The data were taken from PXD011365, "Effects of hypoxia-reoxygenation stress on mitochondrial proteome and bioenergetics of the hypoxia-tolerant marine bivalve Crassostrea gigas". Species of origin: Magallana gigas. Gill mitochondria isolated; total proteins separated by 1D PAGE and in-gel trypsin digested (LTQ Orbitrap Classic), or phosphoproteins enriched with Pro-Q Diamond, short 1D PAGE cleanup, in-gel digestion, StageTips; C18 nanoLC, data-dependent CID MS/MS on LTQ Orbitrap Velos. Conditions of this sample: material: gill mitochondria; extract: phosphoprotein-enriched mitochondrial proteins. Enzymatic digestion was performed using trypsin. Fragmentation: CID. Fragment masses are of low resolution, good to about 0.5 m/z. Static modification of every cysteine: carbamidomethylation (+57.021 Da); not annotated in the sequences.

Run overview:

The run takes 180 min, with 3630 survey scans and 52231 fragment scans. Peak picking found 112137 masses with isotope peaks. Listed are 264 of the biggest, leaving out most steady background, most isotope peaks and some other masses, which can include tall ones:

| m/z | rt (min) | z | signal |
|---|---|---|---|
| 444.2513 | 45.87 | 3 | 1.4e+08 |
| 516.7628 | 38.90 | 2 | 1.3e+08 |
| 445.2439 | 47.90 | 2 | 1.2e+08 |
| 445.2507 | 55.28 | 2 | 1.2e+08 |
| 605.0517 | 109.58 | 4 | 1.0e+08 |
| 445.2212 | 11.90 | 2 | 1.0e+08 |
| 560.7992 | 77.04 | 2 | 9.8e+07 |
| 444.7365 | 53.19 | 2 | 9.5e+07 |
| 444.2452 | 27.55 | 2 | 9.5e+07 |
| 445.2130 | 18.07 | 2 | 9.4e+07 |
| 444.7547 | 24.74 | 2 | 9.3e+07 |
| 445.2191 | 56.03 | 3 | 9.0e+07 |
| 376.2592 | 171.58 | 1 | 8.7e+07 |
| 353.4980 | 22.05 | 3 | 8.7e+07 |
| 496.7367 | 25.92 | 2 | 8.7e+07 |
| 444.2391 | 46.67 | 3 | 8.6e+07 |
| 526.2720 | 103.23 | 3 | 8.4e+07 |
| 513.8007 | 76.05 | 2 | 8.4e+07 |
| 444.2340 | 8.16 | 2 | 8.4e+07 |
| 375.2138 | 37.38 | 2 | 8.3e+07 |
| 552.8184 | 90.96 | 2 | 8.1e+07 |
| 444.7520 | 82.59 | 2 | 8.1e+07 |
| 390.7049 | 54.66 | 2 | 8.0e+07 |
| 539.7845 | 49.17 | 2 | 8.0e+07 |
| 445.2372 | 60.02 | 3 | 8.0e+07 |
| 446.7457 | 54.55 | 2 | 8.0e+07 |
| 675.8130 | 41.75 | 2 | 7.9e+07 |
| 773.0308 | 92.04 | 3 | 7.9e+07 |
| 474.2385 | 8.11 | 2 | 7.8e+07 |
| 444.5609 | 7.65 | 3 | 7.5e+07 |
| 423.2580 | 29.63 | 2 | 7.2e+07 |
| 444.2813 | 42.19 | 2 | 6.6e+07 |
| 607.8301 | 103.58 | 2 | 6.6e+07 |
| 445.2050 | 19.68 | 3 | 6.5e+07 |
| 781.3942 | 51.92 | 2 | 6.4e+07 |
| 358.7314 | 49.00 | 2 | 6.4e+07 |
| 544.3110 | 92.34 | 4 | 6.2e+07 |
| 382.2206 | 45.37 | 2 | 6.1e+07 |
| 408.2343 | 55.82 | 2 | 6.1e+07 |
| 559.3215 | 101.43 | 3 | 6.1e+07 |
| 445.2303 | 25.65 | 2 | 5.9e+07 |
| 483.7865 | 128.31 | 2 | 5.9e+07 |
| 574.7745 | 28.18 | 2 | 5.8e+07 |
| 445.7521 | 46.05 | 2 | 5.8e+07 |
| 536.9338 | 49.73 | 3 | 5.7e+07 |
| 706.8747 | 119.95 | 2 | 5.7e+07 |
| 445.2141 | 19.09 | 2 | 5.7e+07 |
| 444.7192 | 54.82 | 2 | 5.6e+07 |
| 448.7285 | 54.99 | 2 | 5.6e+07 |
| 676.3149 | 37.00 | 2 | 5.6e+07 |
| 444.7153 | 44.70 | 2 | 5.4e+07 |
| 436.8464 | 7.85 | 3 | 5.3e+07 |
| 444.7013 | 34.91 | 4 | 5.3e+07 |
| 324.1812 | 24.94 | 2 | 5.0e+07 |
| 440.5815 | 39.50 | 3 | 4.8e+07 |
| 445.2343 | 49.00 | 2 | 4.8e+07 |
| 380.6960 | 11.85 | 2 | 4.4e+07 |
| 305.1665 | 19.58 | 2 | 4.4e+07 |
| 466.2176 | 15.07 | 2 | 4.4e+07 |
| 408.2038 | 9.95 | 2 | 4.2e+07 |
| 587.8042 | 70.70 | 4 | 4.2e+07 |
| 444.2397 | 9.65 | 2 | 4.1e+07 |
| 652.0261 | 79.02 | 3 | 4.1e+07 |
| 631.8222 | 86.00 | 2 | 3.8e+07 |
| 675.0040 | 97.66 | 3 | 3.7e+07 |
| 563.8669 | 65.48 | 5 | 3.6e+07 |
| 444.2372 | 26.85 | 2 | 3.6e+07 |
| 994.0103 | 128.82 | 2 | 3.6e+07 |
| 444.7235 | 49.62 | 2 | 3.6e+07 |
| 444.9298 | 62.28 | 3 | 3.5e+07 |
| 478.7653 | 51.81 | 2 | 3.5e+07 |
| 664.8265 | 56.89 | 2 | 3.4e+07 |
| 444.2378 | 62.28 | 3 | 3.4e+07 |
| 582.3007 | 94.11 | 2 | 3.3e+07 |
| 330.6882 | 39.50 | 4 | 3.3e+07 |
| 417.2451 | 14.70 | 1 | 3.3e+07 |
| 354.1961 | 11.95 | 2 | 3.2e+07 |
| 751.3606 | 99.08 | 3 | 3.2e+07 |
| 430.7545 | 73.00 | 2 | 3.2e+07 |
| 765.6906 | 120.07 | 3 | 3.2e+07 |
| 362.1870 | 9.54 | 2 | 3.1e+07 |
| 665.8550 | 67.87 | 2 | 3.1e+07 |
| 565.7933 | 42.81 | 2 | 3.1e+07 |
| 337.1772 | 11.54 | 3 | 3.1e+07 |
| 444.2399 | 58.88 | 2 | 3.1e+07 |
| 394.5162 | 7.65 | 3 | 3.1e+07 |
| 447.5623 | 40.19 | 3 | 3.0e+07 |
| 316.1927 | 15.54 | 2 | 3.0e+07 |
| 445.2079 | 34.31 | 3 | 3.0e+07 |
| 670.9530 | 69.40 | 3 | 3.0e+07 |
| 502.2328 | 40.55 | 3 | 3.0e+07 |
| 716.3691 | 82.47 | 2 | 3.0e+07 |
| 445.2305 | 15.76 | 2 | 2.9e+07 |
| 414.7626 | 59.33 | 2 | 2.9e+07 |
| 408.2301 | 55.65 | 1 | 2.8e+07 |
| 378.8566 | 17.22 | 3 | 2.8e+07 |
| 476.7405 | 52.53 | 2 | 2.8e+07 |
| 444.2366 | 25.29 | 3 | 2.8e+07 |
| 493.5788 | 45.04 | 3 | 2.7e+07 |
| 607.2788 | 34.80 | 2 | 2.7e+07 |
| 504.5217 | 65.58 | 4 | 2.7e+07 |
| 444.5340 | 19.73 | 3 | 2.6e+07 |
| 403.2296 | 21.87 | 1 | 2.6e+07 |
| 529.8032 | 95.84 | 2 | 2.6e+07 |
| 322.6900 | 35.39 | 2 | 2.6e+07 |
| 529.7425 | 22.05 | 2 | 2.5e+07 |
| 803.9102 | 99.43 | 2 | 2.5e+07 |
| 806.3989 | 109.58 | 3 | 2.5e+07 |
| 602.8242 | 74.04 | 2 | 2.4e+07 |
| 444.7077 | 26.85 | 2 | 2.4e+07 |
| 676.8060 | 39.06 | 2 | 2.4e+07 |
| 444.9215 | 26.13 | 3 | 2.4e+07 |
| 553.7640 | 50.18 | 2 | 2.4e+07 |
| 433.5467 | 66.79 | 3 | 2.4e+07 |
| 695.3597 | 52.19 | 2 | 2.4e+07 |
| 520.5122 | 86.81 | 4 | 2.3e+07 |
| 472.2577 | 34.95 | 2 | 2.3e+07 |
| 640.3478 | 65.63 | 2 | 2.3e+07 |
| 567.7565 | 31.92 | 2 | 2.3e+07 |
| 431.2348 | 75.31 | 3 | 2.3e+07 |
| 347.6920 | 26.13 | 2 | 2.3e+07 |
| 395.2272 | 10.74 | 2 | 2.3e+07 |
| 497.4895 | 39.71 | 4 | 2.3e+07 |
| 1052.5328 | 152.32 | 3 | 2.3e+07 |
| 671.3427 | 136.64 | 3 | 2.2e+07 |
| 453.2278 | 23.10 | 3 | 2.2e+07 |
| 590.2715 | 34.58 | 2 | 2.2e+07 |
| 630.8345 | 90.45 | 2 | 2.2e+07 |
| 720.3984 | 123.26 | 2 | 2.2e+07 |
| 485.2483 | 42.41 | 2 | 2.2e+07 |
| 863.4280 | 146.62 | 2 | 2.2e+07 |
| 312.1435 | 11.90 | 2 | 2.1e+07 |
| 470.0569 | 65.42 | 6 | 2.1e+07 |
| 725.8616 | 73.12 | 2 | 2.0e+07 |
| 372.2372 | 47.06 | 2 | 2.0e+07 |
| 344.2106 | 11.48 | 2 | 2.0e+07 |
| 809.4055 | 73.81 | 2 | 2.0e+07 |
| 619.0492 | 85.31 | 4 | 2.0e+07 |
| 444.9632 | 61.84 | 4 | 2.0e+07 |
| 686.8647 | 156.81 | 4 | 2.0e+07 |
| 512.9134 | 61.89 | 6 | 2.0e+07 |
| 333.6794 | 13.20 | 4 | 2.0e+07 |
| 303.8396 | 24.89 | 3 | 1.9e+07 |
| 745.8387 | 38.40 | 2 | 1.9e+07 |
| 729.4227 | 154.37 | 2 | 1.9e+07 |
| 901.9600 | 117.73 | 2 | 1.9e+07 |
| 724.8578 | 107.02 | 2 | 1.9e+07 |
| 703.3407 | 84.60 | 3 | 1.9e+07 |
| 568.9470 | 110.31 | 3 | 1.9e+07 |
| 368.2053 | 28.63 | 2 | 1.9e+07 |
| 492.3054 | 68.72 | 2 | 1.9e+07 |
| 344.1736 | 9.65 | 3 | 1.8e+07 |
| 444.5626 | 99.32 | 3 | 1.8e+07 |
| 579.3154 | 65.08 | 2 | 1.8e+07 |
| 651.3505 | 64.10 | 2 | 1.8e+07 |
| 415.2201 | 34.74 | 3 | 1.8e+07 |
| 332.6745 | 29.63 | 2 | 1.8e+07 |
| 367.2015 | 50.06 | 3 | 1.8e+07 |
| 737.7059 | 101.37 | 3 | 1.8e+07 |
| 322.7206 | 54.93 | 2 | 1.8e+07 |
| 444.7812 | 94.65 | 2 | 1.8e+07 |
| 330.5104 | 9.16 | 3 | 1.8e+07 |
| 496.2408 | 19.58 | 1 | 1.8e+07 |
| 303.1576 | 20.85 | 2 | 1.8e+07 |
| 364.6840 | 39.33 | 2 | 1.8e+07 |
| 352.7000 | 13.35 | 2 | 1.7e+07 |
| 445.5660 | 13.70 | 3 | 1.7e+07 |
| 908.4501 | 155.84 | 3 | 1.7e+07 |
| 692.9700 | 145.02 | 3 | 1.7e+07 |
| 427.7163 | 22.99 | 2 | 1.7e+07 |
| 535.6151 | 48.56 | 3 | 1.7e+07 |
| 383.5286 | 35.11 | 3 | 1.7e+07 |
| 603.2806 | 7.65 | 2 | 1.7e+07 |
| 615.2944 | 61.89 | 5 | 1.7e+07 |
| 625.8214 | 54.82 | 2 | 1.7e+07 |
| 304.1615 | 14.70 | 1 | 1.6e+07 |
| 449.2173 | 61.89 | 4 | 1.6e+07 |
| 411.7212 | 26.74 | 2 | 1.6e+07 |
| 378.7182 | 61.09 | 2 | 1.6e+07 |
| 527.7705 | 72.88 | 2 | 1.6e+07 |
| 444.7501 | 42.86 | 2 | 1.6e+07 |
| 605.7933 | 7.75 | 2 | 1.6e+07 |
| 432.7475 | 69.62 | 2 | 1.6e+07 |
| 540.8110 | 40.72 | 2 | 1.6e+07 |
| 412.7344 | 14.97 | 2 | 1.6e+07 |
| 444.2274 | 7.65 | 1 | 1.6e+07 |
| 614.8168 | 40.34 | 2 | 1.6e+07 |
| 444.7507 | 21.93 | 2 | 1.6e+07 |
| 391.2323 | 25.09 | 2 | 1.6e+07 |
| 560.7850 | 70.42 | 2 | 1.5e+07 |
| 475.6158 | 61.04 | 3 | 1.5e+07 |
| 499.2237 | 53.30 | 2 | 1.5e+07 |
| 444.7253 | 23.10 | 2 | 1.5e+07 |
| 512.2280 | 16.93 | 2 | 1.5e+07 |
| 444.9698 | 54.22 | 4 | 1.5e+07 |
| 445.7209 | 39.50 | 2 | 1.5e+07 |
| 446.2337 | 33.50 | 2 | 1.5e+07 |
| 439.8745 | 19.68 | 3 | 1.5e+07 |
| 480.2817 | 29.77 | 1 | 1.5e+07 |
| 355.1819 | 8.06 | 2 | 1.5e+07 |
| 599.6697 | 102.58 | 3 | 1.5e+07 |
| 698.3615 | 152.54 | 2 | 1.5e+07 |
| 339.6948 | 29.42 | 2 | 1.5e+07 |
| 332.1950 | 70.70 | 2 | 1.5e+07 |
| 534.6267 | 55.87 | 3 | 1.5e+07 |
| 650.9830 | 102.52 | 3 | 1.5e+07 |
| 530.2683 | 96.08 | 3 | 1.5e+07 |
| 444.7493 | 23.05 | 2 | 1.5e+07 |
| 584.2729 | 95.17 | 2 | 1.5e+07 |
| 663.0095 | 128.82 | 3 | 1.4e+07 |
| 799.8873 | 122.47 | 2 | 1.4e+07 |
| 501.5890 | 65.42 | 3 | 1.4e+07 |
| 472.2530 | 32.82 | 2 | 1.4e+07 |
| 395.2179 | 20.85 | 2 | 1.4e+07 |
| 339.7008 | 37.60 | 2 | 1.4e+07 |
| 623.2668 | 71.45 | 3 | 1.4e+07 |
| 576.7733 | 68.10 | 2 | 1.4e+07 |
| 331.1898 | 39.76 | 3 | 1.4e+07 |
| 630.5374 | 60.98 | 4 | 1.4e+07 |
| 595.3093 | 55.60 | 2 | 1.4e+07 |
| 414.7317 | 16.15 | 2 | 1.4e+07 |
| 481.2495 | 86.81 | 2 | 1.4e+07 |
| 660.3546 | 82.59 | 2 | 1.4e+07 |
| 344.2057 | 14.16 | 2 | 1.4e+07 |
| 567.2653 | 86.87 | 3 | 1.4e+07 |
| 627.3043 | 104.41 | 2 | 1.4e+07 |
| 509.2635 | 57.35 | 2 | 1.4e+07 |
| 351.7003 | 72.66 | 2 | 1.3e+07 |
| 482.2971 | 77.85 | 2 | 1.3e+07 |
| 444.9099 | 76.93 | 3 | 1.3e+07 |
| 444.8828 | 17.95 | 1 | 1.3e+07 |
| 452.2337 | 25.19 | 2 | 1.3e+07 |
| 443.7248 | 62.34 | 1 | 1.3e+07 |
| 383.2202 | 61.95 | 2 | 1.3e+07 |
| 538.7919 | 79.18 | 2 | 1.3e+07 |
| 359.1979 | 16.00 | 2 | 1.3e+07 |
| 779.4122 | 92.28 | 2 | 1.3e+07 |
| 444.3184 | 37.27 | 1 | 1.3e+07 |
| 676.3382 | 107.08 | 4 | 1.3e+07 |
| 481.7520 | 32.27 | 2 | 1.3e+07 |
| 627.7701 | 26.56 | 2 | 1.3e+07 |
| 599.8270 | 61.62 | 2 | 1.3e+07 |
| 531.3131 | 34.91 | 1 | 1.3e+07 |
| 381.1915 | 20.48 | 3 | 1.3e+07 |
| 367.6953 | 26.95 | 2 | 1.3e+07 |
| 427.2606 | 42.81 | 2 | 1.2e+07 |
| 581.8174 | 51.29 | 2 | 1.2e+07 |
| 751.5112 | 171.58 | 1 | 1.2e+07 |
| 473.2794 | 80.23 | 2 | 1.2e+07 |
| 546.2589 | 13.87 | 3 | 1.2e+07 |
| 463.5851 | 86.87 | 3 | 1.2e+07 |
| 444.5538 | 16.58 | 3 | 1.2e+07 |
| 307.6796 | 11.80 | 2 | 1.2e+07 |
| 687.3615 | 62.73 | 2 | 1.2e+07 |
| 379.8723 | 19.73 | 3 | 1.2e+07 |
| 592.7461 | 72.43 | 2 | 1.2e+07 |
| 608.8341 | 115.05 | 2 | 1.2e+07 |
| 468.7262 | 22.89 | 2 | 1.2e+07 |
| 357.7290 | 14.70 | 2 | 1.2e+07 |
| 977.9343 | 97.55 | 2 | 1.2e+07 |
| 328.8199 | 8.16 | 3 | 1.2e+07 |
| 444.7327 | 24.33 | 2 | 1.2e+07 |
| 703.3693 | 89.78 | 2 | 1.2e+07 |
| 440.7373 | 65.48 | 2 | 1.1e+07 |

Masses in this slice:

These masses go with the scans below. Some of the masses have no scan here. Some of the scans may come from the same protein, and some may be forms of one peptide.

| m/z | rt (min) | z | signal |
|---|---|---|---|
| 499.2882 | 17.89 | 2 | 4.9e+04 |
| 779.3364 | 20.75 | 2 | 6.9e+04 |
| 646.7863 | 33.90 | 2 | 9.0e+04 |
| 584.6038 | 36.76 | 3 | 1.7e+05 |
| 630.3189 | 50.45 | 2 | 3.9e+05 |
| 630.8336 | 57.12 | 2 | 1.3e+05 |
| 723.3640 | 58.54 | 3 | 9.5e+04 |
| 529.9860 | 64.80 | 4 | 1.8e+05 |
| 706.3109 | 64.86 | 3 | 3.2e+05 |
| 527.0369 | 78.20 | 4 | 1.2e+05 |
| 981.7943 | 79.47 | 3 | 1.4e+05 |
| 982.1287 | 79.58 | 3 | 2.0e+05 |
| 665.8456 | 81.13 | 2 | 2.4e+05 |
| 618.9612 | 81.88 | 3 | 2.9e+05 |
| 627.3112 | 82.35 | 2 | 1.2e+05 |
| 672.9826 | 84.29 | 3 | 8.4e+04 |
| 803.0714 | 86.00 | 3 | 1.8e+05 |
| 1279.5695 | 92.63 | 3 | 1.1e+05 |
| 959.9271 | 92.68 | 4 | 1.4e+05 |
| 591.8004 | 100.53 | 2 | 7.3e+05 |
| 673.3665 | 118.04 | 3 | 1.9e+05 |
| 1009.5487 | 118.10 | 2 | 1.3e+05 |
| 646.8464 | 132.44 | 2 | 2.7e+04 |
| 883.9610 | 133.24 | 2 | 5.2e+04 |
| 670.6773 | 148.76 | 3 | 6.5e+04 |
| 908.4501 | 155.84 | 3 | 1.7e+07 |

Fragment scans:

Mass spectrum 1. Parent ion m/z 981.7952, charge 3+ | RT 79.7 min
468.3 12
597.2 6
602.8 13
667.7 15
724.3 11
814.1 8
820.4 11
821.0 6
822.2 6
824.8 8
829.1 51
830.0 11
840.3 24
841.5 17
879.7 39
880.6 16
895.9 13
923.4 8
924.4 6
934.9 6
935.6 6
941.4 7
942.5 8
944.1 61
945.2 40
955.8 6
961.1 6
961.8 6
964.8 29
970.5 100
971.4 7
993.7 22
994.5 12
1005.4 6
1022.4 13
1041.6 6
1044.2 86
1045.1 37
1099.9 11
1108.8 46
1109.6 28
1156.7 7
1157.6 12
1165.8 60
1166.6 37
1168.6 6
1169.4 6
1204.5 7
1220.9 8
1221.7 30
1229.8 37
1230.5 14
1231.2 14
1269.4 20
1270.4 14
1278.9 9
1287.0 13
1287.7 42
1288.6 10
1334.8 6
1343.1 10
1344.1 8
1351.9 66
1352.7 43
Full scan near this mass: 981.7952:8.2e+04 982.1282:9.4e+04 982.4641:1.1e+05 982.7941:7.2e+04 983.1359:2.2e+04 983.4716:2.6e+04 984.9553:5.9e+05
Matched peaks: y11+ at 1204.5; y11++ at 602.8; y13++ at 724.3; y15++ at 829.1; y16++ at 879.7; y17++ at 944.1; y18++ at 993.7; y19++ at 1044.2; y20++ at 1108.8; y21++ at 1165.8; y22++ at 1229.8; y23++ at 1287.0; y24++ at 1351.9; b24++ at 1334.8; y17-H2O++ at 934.9; b4-H2O+ at 468.3; b5-NH3+ at 597.2; b7-NH3+ at 840.3; b8-NH3+ at 941.4; b10-H2O+ at 1168.6
Interpretation: QIEDQNETVETPLLEANEEKNEGGEK, confident
From: FZ domain-containing protein (A0A8W8JEG3, Magallana gigas)

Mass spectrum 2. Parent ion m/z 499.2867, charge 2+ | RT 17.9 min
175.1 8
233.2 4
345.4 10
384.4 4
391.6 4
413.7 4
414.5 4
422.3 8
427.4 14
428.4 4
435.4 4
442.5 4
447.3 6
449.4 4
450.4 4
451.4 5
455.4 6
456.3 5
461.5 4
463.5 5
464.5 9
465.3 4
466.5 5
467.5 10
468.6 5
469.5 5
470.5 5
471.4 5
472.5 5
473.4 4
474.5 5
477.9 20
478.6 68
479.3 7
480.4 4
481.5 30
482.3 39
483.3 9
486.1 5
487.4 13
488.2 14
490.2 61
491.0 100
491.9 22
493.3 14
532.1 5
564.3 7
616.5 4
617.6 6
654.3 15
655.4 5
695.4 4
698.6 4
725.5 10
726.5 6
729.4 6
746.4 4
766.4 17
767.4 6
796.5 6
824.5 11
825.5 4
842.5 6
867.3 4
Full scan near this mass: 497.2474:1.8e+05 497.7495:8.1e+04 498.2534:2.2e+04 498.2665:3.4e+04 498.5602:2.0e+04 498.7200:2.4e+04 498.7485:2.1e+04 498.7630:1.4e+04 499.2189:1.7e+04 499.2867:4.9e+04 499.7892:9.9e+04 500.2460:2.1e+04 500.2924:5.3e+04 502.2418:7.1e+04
Matched peaks: none
Interpretation: unknown

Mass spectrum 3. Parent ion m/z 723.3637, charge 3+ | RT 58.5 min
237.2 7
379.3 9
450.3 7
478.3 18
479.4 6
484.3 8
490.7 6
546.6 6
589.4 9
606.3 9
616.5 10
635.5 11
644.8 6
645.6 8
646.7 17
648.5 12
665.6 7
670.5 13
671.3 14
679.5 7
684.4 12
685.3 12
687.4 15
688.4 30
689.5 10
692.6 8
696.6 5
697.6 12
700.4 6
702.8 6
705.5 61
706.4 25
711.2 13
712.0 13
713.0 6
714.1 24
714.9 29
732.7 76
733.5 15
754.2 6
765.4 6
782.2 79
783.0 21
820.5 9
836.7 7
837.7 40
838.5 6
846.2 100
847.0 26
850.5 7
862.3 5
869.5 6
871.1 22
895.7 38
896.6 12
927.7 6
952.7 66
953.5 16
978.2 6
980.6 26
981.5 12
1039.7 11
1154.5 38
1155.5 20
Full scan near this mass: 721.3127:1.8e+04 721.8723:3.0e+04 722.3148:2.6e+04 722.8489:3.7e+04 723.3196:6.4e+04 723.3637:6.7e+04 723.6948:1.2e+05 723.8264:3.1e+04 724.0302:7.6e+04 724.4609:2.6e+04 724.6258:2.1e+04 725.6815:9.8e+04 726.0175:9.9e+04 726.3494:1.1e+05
Matched peaks: y9+ at 980.6; y12++ at 648.5; y14++ at 732.7; y15++ at 782.2; y16++ at 846.2; y17++ at 895.7; y18++ at 952.7; y18+++ at 635.5; b3+ at 379.3; b4+ at 478.3; b5+ at 606.3; b6+ at 705.5; b5-NH3+ at 589.4; b6-NH3+ at 688.4; a2+ at 237.2; b4+ M+1 at 479.4; b6-NH3+ M+1 at 689.5; b6+ M+1 at 706.4; y9+ M+1 at 981.5
Interpretation: TYNVQVPAGEEPSQGHVTVR, probable
From: DEX1 C-terminal domain-containing protein (A0A8W8I6E9, Magallana gigas)

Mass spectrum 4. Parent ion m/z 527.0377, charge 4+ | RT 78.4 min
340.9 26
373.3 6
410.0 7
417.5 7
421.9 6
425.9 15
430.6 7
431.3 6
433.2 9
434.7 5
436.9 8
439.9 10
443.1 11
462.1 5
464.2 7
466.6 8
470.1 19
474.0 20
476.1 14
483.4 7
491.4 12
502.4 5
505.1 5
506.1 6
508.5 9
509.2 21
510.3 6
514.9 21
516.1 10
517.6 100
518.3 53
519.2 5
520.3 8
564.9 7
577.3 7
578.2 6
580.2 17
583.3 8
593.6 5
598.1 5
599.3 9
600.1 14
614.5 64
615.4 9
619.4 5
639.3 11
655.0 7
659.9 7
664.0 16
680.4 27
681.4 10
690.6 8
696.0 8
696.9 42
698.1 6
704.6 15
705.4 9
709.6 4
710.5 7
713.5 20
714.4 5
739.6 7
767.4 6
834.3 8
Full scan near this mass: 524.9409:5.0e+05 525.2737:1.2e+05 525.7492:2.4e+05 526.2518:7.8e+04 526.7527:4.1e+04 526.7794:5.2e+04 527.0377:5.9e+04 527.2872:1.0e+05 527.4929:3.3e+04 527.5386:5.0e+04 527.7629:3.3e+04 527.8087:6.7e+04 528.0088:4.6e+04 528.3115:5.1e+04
Matched peaks: y3+ at 373.3; y5+ at 583.3; y6+ at 680.4; y6++ at 340.9; y11++ at 614.5; y12++ at 696.0; y13++ at 739.6; b7++ at 439.9; b11++ at 664.0; b11+++ at 443.1; b12++ at 713.5; b12-H2O++ at 704.6; y6+ M+1 at 681.4
Interpretation: QKLEESYPTHLVPPLPEK, confident
From: PX domain-containing protein (A0A8W8L105, Magallana gigas)

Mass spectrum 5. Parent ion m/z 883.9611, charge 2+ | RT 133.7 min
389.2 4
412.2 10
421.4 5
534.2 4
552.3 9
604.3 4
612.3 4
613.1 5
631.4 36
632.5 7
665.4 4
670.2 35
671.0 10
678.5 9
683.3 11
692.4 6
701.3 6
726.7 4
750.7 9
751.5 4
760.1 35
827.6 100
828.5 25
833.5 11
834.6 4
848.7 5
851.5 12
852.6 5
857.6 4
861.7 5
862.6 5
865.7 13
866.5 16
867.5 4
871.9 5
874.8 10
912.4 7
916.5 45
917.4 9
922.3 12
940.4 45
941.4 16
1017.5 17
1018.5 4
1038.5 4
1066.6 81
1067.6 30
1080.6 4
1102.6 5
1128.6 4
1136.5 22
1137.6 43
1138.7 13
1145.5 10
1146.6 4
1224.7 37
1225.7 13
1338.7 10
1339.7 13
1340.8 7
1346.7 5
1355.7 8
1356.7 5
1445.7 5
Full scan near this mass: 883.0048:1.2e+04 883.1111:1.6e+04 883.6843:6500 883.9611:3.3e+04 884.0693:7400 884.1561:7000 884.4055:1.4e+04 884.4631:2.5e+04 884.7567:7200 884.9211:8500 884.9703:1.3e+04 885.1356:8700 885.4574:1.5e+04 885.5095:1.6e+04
Matched peaks: y3+ at 421.4; y4+ at 534.2; y8+ at 916.5; y9+ at 1017.5; y10+ at 1145.5; b6+ at 750.7; b7+ at 851.5; b12+ at 1346.7; b7-H2O+ at 833.5; p-H2O++ at 874.8; b6+ M+1 at 751.5; b7+ M+1 at 852.6; y8+ M+1 at 917.4; y9+ M+1 at 1018.5
Interpretation: FFLTLQTPPTSLDMR, probable
From: Sorting nexin-33 (CGI_10012219, K1PNG7, Magallana gigas)

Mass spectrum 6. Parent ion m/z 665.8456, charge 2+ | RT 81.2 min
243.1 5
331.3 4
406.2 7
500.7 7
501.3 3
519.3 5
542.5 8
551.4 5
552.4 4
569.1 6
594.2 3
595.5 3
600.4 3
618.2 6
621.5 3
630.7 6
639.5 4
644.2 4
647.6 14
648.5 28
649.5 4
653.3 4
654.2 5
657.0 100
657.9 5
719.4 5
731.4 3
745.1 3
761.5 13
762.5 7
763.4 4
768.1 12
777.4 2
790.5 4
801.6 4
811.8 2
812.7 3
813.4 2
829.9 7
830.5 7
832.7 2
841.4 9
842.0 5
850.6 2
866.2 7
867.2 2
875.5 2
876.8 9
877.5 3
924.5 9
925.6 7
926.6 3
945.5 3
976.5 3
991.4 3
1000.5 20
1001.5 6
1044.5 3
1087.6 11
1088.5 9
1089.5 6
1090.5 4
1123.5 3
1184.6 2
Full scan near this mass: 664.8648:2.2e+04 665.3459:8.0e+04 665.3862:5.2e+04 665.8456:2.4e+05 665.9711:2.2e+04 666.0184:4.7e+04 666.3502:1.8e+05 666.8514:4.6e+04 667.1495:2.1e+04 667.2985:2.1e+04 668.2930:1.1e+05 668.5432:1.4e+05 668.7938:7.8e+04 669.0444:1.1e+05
Matched peaks: y5+ at 519.3; y6+ at 618.2; y7+ at 719.4; y8+ at 790.5; y10+ at 1000.5; b3+ at 331.3; b12+ at 1184.6; y6-H2O+ at 600.4; b6-H2O+ at 594.2; p-H2O++ at 657.0; y10+ M+1 at 1001.5
Interpretation: DNTPLATVTGDVK, confident
From: Uncharacterized protein (CGI_10001338, K1QMK1, Magallana gigas)

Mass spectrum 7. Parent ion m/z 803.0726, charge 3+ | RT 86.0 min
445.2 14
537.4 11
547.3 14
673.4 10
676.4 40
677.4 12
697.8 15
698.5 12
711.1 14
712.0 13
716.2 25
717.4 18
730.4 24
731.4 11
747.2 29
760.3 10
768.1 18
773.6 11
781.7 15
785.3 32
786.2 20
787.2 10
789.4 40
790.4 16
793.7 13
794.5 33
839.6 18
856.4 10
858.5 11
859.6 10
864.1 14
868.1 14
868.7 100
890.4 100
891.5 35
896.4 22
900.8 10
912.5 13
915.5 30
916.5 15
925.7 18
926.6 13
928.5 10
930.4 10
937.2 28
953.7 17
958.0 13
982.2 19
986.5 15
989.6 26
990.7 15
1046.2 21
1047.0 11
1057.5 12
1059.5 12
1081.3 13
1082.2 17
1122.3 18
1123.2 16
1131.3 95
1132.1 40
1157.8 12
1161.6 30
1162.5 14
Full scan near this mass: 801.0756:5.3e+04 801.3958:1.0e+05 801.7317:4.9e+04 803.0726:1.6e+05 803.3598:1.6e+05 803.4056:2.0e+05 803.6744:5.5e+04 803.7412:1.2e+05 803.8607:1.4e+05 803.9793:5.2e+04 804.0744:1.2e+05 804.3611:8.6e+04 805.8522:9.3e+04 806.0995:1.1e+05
Matched peaks: y4+ at 445.2; y6+ at 673.4; y7+ at 730.4; y8+ at 858.5; y9+ at 915.5; y10+ at 986.5; y11+ at 1057.5; y18++ at 856.4; b18++ at 839.6; b19++ at 868.1; b20++ at 925.7; b21++ at 982.2; b22++ at 1046.2; b24++ at 1131.3; y7+ M+1 at 731.4; y9+ M+1 at 916.5
Interpretation: GMPGHSEGAVSIVQAAGQGDLQAVK, confident
From: Poly [ADP-ribose] polymerase (A0A8W8MAC8, Magallana gigas)

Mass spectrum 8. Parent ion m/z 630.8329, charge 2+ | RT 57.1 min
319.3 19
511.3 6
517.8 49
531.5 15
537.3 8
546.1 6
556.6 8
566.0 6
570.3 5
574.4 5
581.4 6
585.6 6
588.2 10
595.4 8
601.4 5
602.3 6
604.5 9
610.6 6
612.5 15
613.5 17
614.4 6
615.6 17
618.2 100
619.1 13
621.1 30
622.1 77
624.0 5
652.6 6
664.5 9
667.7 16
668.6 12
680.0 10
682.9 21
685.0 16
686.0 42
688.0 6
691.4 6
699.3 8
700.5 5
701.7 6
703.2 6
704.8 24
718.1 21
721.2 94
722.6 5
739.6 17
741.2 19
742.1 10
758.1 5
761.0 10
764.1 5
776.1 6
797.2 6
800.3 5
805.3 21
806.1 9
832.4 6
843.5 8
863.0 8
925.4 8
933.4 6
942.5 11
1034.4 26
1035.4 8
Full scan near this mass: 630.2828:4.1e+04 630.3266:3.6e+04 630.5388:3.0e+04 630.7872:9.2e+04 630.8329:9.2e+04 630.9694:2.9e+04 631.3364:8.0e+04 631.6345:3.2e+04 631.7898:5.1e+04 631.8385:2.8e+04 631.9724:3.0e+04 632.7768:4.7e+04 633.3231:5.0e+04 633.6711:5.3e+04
Matched peaks: y3+ at 319.3; y5+ at 531.5; y6+ at 691.4; y7+ at 805.3; y8+ at 933.4; y9+ at 1034.4; y9++ at 517.8; y10++ at 574.4; b5+ at 570.3; b7+ at 843.5; b8+ at 942.5; b8-NH3+ at 925.4; p-H2O++ at 622.1; y7+ M+1 at 806.1; y9+ M+1 at 1035.4
Interpretation: LITQNCLVN[+0.9840]GK, probable
From: Mitochondrial transcription rescue factor 1 C-terminal domain-containing protein (A0A8W8J9E5, Magallana gigas)

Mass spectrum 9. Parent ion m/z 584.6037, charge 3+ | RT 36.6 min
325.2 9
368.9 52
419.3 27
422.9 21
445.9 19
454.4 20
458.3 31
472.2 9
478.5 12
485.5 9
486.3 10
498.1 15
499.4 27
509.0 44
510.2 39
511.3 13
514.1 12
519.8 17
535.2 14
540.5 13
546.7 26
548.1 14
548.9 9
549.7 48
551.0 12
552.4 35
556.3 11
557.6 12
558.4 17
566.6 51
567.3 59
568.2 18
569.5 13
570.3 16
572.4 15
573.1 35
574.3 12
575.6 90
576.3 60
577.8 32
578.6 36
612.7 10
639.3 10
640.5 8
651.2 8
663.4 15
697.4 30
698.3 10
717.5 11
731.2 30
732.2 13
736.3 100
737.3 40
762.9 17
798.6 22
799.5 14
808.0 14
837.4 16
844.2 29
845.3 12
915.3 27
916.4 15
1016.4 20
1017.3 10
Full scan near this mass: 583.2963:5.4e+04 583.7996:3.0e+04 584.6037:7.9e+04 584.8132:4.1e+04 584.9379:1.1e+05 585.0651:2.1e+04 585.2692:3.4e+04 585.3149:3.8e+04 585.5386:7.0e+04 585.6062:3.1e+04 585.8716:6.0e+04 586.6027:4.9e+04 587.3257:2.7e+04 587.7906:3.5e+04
Matched peaks: y4+ at 510.2; y5+ at 639.3; y6+ at 736.3; y6++ at 368.9; y7+ at 837.4; y7++ at 419.3; y10++ at 575.6; y14++ at 808.0; b6+ at 731.2; b7+ at 844.2; b8+ at 915.3; b8++ at 458.3; b9+ at 1016.4; b9++ at 509.0; b7++ or y11+++ at 422.9; p-H2O+++ at 578.6; b6+ M+1 at 732.2; y6+ M+1 at 737.3; b7+ M+1 at 845.3; b8+ M+1 at 916.4; b9+ M+1 at 1017.3
Interpretation: HYEGDEIATPEPTHR, confident
From: Mitochondrial transcription rescue factor 1 C-terminal domain-containing protein (A0A8W8J9E5, Magallana gigas)

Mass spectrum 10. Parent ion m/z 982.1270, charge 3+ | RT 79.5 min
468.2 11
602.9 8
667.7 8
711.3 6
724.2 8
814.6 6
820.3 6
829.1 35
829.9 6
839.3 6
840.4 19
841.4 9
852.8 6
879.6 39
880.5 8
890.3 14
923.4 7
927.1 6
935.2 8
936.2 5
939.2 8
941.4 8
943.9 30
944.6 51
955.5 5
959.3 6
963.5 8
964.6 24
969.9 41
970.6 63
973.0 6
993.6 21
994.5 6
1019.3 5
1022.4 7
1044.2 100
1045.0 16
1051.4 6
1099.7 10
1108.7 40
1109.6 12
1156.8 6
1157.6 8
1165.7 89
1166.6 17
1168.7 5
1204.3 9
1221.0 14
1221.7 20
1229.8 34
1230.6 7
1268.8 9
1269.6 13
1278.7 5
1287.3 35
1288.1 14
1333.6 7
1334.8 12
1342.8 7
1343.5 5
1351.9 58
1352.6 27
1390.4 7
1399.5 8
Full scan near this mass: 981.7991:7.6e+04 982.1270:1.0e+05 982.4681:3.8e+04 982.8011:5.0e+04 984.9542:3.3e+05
Matched peaks: y8+ at 890.3; y11++ at 602.9; y12+ at 1333.6; y15++ at 829.1; y16++ at 879.6; y17++ at 943.9; y18++ at 993.6; y19++ at 1044.2; y20++ at 1108.7; y21++ at 1165.7; y22++ at 1229.8; y23++ at 1287.3; y24++ at 1351.9; y25+++ at 939.2; b24++ at 1334.8; y20-H2O++ at 1099.7; b4-H2O+ at 468.2; b6-NH3+ at 711.3; b7-H2O+ at 839.3; b7-NH3+ at 840.4; b8-NH3+ at 941.4; b11-H2O+ at 1269.6; b22-H2O++ at 1268.8; b21-H2O++ or y11+ at 1204.3; b7-NH3+ M+1 at 841.4
Interpretation: QIEDQNETVETPLLEANEEKNEGGEK selected as M+1, probable
From: FZ domain-containing protein (A0A8W8JEG3, Magallana gigas)

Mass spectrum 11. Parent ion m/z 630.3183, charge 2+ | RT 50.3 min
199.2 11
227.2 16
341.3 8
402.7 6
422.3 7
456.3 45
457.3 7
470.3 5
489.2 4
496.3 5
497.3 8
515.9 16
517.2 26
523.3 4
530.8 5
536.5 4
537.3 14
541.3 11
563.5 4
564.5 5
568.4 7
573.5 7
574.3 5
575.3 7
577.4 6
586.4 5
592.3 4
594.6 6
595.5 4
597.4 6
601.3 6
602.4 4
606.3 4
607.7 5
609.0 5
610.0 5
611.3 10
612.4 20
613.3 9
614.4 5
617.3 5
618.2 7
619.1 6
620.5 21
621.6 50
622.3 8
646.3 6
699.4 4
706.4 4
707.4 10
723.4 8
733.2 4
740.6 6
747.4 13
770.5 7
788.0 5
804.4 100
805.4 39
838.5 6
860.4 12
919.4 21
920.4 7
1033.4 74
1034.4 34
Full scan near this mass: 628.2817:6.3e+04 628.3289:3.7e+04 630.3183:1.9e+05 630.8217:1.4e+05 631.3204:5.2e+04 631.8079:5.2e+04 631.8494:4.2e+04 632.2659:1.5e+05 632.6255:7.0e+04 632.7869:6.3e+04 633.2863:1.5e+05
Matched peaks: y4+ at 537.3; y6+ at 707.4; y7+ at 804.4; y7++ at 402.7; y8+ at 919.4; y9+ at 1033.4; y9++ at 517.2; b2+ at 227.2; b3+ at 341.3; b4+ at 456.3; b7+ at 723.4; b6-H2O+ at 592.3; b7-NH3+ at 706.4; a2+ at 199.2; p-H2O++ at 621.6; b4+ M+1 at 457.3; y7+ M+1 at 805.4; y8+ M+1 at 920.4; y9+ M+1 at 1034.4
Interpretation: IINDPGLECTK, confident
From: FZ domain-containing protein (A0A8W8JEG3, Magallana gigas)

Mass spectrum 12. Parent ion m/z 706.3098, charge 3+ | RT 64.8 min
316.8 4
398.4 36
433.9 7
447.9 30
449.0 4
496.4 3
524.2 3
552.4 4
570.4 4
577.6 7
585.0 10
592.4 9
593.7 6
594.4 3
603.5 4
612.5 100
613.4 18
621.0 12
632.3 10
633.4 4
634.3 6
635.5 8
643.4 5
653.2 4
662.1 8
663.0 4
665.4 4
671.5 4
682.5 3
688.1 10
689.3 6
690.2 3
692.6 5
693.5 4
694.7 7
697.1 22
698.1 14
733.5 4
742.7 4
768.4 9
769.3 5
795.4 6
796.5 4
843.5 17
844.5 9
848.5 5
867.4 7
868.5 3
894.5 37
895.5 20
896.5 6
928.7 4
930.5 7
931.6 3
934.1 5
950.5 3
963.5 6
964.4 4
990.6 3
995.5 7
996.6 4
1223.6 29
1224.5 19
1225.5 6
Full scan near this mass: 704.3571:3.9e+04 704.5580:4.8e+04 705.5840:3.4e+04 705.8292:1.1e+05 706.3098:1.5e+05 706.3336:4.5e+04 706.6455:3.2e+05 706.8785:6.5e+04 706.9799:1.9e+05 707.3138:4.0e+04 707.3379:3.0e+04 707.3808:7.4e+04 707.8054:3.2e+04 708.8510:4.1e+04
Matched peaks: y5+ at 634.3; y7+ at 848.5; y8+ at 963.5; y10+ at 1223.6; y10++ at 612.5; y14+++ at 585.0; y15++ at 934.1; y16++ at 990.6; b5+ at 632.3; b6+ at 795.4; b6++ at 398.4; b7+ at 894.5; b7++ at 447.9; b8++ at 496.4; b10++ at 635.5; b5+ M+1 at 633.4; b6+ M+1 at 796.5; b7+ M+1 at 895.5; y8+ M+1 at 964.4; y10+ M+1 at 1224.5
Interpretation: HLDEHYVPYDDVNEESR, confident
From: CWH43-like N-terminal domain-containing protein (A0A8W8NL92, Magallana gigas)

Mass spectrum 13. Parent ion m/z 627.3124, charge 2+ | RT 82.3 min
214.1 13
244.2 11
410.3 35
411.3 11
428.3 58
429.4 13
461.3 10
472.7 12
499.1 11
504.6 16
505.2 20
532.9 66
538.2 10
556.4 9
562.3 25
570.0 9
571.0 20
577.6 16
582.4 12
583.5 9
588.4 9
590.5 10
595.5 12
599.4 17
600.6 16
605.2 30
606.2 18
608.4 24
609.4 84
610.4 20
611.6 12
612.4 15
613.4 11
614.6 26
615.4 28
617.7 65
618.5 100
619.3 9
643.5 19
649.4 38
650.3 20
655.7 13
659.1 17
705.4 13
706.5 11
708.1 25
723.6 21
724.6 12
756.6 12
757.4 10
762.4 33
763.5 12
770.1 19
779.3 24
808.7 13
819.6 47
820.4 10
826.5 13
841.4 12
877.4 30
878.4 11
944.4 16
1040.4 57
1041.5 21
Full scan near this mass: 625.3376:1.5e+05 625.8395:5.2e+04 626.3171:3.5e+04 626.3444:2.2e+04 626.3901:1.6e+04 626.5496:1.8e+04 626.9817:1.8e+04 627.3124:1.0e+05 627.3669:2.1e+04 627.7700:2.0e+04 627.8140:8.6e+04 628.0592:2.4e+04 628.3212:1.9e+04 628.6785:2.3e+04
Matched peaks: y3+ at 461.3; y4+ at 562.3; y5+ at 649.4; y6+ at 762.4; y7+ at 877.4; y8+ at 1040.4; b2+ at 214.1; b5+ at 605.2; p-H2O++ at 618.5; y5+ M+1 at 650.3; y6+ M+1 at 763.5; y7+ M+1 at 878.4; y8+ M+1 at 1041.5
Interpretation: VNYDLSTWQK, confident
From: Aminopeptidase (A0A8W8I7V6, Magallana gigas)

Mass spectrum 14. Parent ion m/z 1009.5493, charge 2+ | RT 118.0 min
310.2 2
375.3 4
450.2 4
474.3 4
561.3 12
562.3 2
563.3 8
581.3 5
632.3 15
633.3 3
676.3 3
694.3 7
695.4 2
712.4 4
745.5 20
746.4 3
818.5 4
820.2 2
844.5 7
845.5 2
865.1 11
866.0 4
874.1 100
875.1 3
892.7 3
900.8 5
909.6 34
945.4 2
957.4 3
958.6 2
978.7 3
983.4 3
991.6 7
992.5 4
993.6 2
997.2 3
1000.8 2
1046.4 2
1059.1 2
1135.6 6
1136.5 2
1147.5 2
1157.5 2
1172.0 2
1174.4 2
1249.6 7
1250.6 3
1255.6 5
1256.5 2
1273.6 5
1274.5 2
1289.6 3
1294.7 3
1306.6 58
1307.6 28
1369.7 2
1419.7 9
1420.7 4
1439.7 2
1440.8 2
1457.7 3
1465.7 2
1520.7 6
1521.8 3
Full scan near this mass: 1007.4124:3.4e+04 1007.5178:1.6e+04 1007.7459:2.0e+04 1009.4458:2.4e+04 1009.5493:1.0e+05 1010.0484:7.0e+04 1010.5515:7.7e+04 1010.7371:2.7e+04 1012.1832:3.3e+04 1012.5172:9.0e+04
Matched peaks: y3+ at 375.3; y4+ at 474.3; y5+ at 561.3; y6+ at 632.3; y7+ at 745.5; y8+ at 844.5; y10+ at 1135.6; y11+ at 1249.6; y12+ at 1306.6; y13+ at 1419.7; y14+ at 1520.7; y16++ at 874.1; y17++ at 909.6; b7+ at 712.4; b12+ at 1273.6; b14+ at 1457.7; y12-NH3+ at 1289.6; y16-H2O++ at 865.1; b6-H2O+ at 581.3; b7-H2O+ at 694.3; b11-NH3+ at 1157.5; b12-H2O+ at 1255.6; b13-NH3+ at 1369.7; b14-H2O+ at 1439.7; b14-NH3+ at 1440.8; a10+ at 983.4; y5+ M+1 at 562.3; y6+ M+1 at 633.3; b7-H2O+ M+1 at 695.4; y7+ M+1 at 746.4; y8+ M+1 at 845.5; y10+ M+1 at 1136.5; y11+ M+1 at 1250.6; b12+ M+1 at 1274.5; y12+ M+1 at 1307.6; y13+ M+1 at 1420.7; y14+ M+1 at 1521.8
Interpretation: LSAPETIGNQYVLASVISR, confident
From: FAD-dependent oxidoreductase domain-containing protein 1 (A0A8W8LD85, Magallana gigas)

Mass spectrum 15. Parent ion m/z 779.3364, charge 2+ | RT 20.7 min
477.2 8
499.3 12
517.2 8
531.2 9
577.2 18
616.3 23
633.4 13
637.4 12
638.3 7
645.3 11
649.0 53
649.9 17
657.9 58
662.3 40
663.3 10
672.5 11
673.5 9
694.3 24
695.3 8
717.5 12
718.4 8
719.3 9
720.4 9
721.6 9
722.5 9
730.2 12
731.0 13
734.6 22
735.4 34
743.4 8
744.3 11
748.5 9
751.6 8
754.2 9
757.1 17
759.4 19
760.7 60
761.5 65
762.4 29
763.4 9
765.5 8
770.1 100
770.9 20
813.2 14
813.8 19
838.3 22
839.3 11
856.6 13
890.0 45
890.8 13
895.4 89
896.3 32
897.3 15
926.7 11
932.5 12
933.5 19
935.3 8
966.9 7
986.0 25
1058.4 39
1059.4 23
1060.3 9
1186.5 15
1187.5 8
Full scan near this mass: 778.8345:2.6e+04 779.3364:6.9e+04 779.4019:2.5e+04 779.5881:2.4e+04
Matched peaks: y4+ at 477.2; y5+ at 637.4; y6+ at 694.3; y8+ at 838.3; y9+ at 895.4; y10+ at 1058.4; y11+ at 1186.5; y12++ at 657.9; b4+ at 499.3; b5+ at 662.3; b6+ at 719.3; b5-NH3+ at 645.3; b7-NH3+ at 759.4; p-H2O++ at 770.1; b5+ M+1 at 663.3; y6+ M+1 at 695.3; y8+ M+1 at 839.3; y9+ M+1 at 896.3; y10+ M+1 at 1059.4; y11+ M+1 at 1187.5
Interpretation: LEQQYGGSGCSNEK selected as M+1, confident
From: Poly [ADP-ribose] polymerase (A0A8W8MAC8, Magallana gigas)

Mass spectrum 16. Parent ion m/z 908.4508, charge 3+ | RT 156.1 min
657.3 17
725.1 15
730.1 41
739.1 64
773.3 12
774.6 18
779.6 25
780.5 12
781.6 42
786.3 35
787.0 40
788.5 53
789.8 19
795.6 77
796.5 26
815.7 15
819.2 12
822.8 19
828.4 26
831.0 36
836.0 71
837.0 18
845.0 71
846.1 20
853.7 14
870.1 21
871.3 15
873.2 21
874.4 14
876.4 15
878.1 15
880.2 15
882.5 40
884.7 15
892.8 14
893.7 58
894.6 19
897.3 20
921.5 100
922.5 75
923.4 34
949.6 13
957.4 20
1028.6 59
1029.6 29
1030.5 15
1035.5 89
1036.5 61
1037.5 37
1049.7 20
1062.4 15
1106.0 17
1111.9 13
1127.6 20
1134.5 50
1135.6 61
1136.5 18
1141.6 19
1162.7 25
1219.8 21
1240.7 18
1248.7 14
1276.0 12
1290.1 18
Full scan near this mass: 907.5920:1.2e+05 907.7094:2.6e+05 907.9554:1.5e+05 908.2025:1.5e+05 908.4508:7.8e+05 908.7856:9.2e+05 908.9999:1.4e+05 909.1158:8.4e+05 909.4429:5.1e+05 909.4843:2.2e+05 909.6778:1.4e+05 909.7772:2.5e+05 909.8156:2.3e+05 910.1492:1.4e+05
Matched peaks: none
Interpretation: unknown

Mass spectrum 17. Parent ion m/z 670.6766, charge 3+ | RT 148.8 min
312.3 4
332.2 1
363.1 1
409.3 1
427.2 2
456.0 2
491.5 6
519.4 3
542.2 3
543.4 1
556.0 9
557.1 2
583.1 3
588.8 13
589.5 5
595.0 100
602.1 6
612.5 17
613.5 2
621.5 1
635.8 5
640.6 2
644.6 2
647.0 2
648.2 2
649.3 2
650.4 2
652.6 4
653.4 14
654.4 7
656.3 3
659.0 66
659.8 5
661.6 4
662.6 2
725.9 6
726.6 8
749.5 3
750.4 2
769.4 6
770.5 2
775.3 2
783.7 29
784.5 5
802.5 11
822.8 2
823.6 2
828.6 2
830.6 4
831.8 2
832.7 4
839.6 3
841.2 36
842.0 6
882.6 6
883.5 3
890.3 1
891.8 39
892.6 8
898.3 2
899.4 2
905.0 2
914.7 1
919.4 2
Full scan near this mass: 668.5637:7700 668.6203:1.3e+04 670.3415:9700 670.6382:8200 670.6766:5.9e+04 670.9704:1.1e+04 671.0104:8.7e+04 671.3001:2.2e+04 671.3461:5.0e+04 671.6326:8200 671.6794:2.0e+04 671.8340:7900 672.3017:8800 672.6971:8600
Matched peaks: y8++ at 491.5; y9++ at 556.0; y10++ at 612.5; y12++ at 725.9; y13++ at 783.7; y14++ at 841.2; y15++ at 891.8; y15+++ at 595.0; y15-H2O+++ at 588.8; b4-H2O+ at 427.2; b6-H2O+ at 656.3; b7-H2O+ at 769.4; b7-H2O+ M+1 at 770.5
Interpretation: EVTDDNLLEAWHEVLVK, confident
From: Rab GTPase-activating protein 1 (A0A8W8LJL2, Magallana gigas)

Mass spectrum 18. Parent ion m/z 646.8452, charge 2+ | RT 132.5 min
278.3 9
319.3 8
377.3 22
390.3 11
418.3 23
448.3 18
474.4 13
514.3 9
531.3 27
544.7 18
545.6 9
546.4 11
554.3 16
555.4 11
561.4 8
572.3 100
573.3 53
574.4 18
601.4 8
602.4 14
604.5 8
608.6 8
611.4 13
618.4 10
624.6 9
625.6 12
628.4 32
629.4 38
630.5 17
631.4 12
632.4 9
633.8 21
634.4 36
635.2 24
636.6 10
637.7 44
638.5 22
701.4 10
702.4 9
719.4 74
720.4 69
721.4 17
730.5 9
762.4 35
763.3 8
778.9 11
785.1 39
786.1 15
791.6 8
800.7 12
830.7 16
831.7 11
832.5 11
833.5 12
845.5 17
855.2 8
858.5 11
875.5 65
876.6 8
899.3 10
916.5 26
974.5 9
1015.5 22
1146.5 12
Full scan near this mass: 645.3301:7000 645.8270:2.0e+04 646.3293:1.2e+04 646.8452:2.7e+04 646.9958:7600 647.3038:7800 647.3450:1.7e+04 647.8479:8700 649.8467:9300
Matched peaks: y2+ at 278.3; y3+ at 377.3; y4+ at 448.3; y5+ at 634.4; y6+ at 762.4; y7+ at 875.5; y8+ at 974.5; y10++ at 618.4; b3+ at 319.3; b4+ at 418.3; b5+ at 531.3; b7+ at 845.5; b8+ at 916.5; b10+ at 1146.5; y7-NH3+ at 858.5; b5-NH3+ at 514.3; a4+ at 390.3; p-H2O++ at 637.7; y6+ M+1 at 763.3; y7+ M+1 at 876.6
Interpretation: GFNVLQWAVMK, confident
From: Poly [ADP-ribose] polymerase (A0A8W8MAC8, Magallana gigas)

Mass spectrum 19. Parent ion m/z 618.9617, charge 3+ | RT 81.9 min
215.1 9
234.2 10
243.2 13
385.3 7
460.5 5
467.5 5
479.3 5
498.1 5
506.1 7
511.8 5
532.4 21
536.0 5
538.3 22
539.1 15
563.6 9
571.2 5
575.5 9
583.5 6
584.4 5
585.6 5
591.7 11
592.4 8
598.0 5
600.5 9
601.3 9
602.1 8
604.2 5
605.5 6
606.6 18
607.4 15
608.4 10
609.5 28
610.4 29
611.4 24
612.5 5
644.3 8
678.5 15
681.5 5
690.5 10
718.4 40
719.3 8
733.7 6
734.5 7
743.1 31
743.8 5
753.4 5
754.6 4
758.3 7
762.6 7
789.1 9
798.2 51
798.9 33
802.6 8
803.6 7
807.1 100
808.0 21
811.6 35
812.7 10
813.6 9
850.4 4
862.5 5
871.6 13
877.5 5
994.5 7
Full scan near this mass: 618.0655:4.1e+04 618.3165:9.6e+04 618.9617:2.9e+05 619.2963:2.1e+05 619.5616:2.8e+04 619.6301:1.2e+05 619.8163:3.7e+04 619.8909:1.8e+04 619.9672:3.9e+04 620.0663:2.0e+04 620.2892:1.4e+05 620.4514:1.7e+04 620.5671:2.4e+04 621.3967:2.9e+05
Matched peaks: y2+ at 234.2; y6+ at 690.5; y12++ at 678.5; y13++ at 743.1; y14++ at 807.1; y14+++ at 538.3; y15++ at 871.6; b2+ at 243.2; b8++ at 479.3; b10++ at 583.5; b14++ at 811.6; a2+ at 215.1
Interpretation: LEQENDDLAHELVDSK, confident
From: Rab GTPase-activating protein 1 (A0A8W8LJL2, Magallana gigas)

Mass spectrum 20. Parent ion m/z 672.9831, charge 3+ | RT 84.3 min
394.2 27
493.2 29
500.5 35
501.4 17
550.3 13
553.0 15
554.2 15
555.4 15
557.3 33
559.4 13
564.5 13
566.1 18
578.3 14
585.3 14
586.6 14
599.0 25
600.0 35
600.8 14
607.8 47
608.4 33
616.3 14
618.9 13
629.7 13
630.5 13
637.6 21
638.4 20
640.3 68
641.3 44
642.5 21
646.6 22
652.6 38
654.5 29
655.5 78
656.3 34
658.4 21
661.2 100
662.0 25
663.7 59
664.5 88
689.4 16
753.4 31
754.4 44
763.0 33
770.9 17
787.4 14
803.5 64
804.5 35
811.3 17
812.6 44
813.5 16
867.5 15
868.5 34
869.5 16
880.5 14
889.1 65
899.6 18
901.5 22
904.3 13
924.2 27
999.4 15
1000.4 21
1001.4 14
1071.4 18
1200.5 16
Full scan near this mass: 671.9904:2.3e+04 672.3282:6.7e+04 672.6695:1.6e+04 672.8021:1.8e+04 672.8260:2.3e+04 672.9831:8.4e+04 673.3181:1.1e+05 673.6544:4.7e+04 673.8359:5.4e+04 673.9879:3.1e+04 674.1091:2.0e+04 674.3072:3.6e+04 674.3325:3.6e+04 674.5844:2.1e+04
Matched peaks: y3+ at 394.2; y4+ at 493.2; y5+ at 640.3; y7+ at 904.3; y14++ at 867.5; y15++ at 924.2; b7+ at 753.4; b8+ at 868.5; b9++ at 500.5; b10++ at 557.3; b11++ at 607.8; b12++ at 689.4; b13++ at 763.0; b14++ at 812.6; b11-H2O++ at 599.0; y6+ or y13++ at 803.5; b8+ M+1 at 869.5
Interpretation: VALKEDPDMNTYFVSCK, confident
From: Tyrosine-protein phosphatase non-receptor type 9 (CGI_10020162, K1QFA5, Magallana gigas)

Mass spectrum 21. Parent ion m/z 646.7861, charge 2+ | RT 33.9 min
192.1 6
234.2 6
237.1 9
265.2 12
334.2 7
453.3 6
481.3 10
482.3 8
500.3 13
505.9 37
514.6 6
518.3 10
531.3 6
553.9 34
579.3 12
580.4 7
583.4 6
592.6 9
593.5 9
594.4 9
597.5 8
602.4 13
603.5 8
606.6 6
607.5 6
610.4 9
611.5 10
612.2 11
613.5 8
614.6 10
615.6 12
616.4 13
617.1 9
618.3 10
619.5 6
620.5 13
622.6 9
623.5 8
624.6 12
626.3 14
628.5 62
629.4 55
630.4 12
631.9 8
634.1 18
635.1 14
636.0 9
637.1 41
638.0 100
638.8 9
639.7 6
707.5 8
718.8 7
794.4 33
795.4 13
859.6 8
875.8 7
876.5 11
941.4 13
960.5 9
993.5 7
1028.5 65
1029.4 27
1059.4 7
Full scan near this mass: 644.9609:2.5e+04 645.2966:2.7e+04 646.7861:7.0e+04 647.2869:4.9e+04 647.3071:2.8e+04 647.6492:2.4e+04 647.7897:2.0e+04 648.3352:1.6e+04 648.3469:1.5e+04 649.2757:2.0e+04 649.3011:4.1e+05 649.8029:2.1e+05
Matched peaks: y2+ at 234.2; y5+ at 579.3; y7+ at 794.4; y8+ at 941.4; y9+ at 1028.5; b2+ at 265.2; b9+ at 1059.4; y9-H2O++ at 505.9; b3-H2O+ at 334.2; b4-H2O+ at 481.3; a2+ at 237.1; p-H2O++ at 638.0; y7+ M+1 at 795.4; y9+ M+1 at 1029.4
Interpretation: YTSFSQTEDSK, confident
From: DEX1 C-terminal domain-containing protein (A0A8W8I6E9, Magallana gigas)

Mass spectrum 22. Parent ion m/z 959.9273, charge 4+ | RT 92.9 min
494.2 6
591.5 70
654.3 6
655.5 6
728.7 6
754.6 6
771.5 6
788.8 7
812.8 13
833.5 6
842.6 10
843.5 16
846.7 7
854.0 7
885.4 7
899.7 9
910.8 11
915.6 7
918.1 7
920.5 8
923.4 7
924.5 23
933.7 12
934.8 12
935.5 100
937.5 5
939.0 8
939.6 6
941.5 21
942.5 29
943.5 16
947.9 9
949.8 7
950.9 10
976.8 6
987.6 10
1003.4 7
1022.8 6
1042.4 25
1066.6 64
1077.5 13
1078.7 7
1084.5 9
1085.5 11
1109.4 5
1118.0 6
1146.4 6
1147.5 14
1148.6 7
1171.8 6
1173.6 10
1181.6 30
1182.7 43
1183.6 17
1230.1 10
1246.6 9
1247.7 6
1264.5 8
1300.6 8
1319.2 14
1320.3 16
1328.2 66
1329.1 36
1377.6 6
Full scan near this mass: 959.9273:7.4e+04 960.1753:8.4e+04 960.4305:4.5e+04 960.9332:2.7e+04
Matched peaks: y10+ at 987.6; y10++ at 494.2; y11+ at 1084.5; y12+ at 1181.6; y12++ at 591.5; y13++ at 655.5; y17++ at 885.4; y18++ at 942.5; y23++ at 1230.1; b10+ at 1085.5; b12+ at 1377.6; b14++ at 812.8; b16++ at 920.5; b17++ at 976.8; b19++ at 1077.5; b21++ at 1182.7; b23++ at 1328.2; y11-H2O+ at 1066.6; b21-H2O++ at 1173.6; b23-H2O++ at 1319.2
Interpretation: SSHESNQGEEYEMDTDINSPLYQPPPPVTSTGSNK selected as M+1, probable
From: Dystroglycan 1 (A0A8W8LWL0, Magallana gigas)

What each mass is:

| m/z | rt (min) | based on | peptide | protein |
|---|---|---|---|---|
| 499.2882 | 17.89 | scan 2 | unlabelled | - |
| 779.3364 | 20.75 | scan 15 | LEQQYGGSGCSNEK selected as M+1 | Poly [ADP-ribose] polymerase (A0A8W8MAC8) |
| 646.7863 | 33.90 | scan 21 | YTSFSQTEDSK | DEX1 C-terminal domain-containing protein (A0A8W8I6E9) |
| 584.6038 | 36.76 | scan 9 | HYEGDEIATPEPTHR | Mitochondrial transcription rescue factor 1 C-terminal domain-containing protein (A0A8W8J9E5) |
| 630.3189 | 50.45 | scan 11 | IINDPGLECTK | FZ domain-containing protein (A0A8W8JEG3) |
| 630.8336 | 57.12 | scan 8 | LITQNCLVN[+0.9840]GK | Mitochondrial transcription rescue factor 1 C-terminal domain-containing protein (A0A8W8J9E5) |
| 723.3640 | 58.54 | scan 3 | TYNVQVPAGEEPSQGHVTVR | DEX1 C-terminal domain-containing protein (A0A8W8I6E9) |
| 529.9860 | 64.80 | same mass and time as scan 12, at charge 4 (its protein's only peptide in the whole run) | HLDEHYVPYDDVNEESR | CWH43-like N-terminal domain-containing protein (A0A8W8NL92) (rests on one peptide) |
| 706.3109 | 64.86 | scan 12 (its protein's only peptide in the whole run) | HLDEHYVPYDDVNEESR | CWH43-like N-terminal domain-containing protein (A0A8W8NL92) (rests on one peptide) |
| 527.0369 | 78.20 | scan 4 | QKLEESYPTHLVPPLPEK | PX domain-containing protein (A0A8W8L105) |
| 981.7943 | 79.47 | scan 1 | QIEDQNETVETPLLEANEEKNEGGEK | FZ domain-containing protein (A0A8W8JEG3) |
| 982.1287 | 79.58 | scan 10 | QIEDQNETVETPLLEANEEKNEGGEK selected as M+1 | FZ domain-containing protein (A0A8W8JEG3) |
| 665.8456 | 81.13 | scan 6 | DNTPLATVTGDVK | Uncharacterized protein (K1QMK1) |
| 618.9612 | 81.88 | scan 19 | LEQENDDLAHELVDSK | Rab GTPase-activating protein 1 (A0A8W8LJL2) |
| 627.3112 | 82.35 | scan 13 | VNYDLSTWQK | Aminopeptidase (A0A8W8I7V6) |
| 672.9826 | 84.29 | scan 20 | VALKEDPDMNTYFVSCK | Tyrosine-protein phosphatase non-receptor type 9 (K1QFA5) |
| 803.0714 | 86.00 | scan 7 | GMPGHSEGAVSIVQAAGQGDLQAVK | Poly [ADP-ribose] polymerase (A0A8W8MAC8) |
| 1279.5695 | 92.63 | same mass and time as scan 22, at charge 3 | SSHESNQGEEYEMDTDINSPLYQPPPPVTSTGSNK selected as M+1 | Dystroglycan 1 (A0A8W8LWL0) |
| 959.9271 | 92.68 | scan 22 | SSHESNQGEEYEMDTDINSPLYQPPPPVTSTGSNK selected as M+1 | Dystroglycan 1 (A0A8W8LWL0) |
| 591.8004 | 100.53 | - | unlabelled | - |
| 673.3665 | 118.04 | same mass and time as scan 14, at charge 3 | LSAPETIGNQYVLASVISR | FAD-dependent oxidoreductase domain-containing protein 1 (A0A8W8LD85) |
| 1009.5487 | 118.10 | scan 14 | LSAPETIGNQYVLASVISR | FAD-dependent oxidoreductase domain-containing protein 1 (A0A8W8LD85) |
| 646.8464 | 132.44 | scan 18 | GFNVLQWAVMK | Poly [ADP-ribose] polymerase (A0A8W8MAC8) |
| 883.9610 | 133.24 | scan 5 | FFLTLQTPPTSLDMR | Sorting nexin-33 (K1PNG7) |
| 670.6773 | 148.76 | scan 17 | EVTDDNLLEAWHEVLVK | Rab GTPase-activating protein 1 (A0A8W8LJL2) |
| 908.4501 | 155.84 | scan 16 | unlabelled | - |

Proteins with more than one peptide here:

- Scans 1, 10 and 11: 2 peptides of FZ domain-containing protein (A0A8W8JEG3, Magallana gigas). These scans cover residues 103-113 and 200-225 of its 290 residues.
- Scans 3 and 21: 2 peptides of DEX1 C-terminal domain-containing protein (A0A8W8I6E9, Magallana gigas). These scans cover residues 161-171 and 580-599 of its 660 residues.
- Scans 7, 15 and 18: 3 peptides of Poly [ADP-ribose] polymerase (A0A8W8MAC8, Magallana gigas). These scans cover residues 434-458, 608-618 and 863-876 of its 998 residues.
- Scans 8 and 9: 2 peptides of Mitochondrial transcription rescue factor 1 C-terminal domain-containing protein (A0A8W8J9E5, Magallana gigas). These scans cover residues 100-114 and 142-152 of its 214 residues.
- Scans 17 and 19: 2 peptides of Rab GTPase-activating protein 1 (A0A8W8LJL2, Magallana gigas). These scans cover residues 493-509 and 814-829 of its 1032 residues.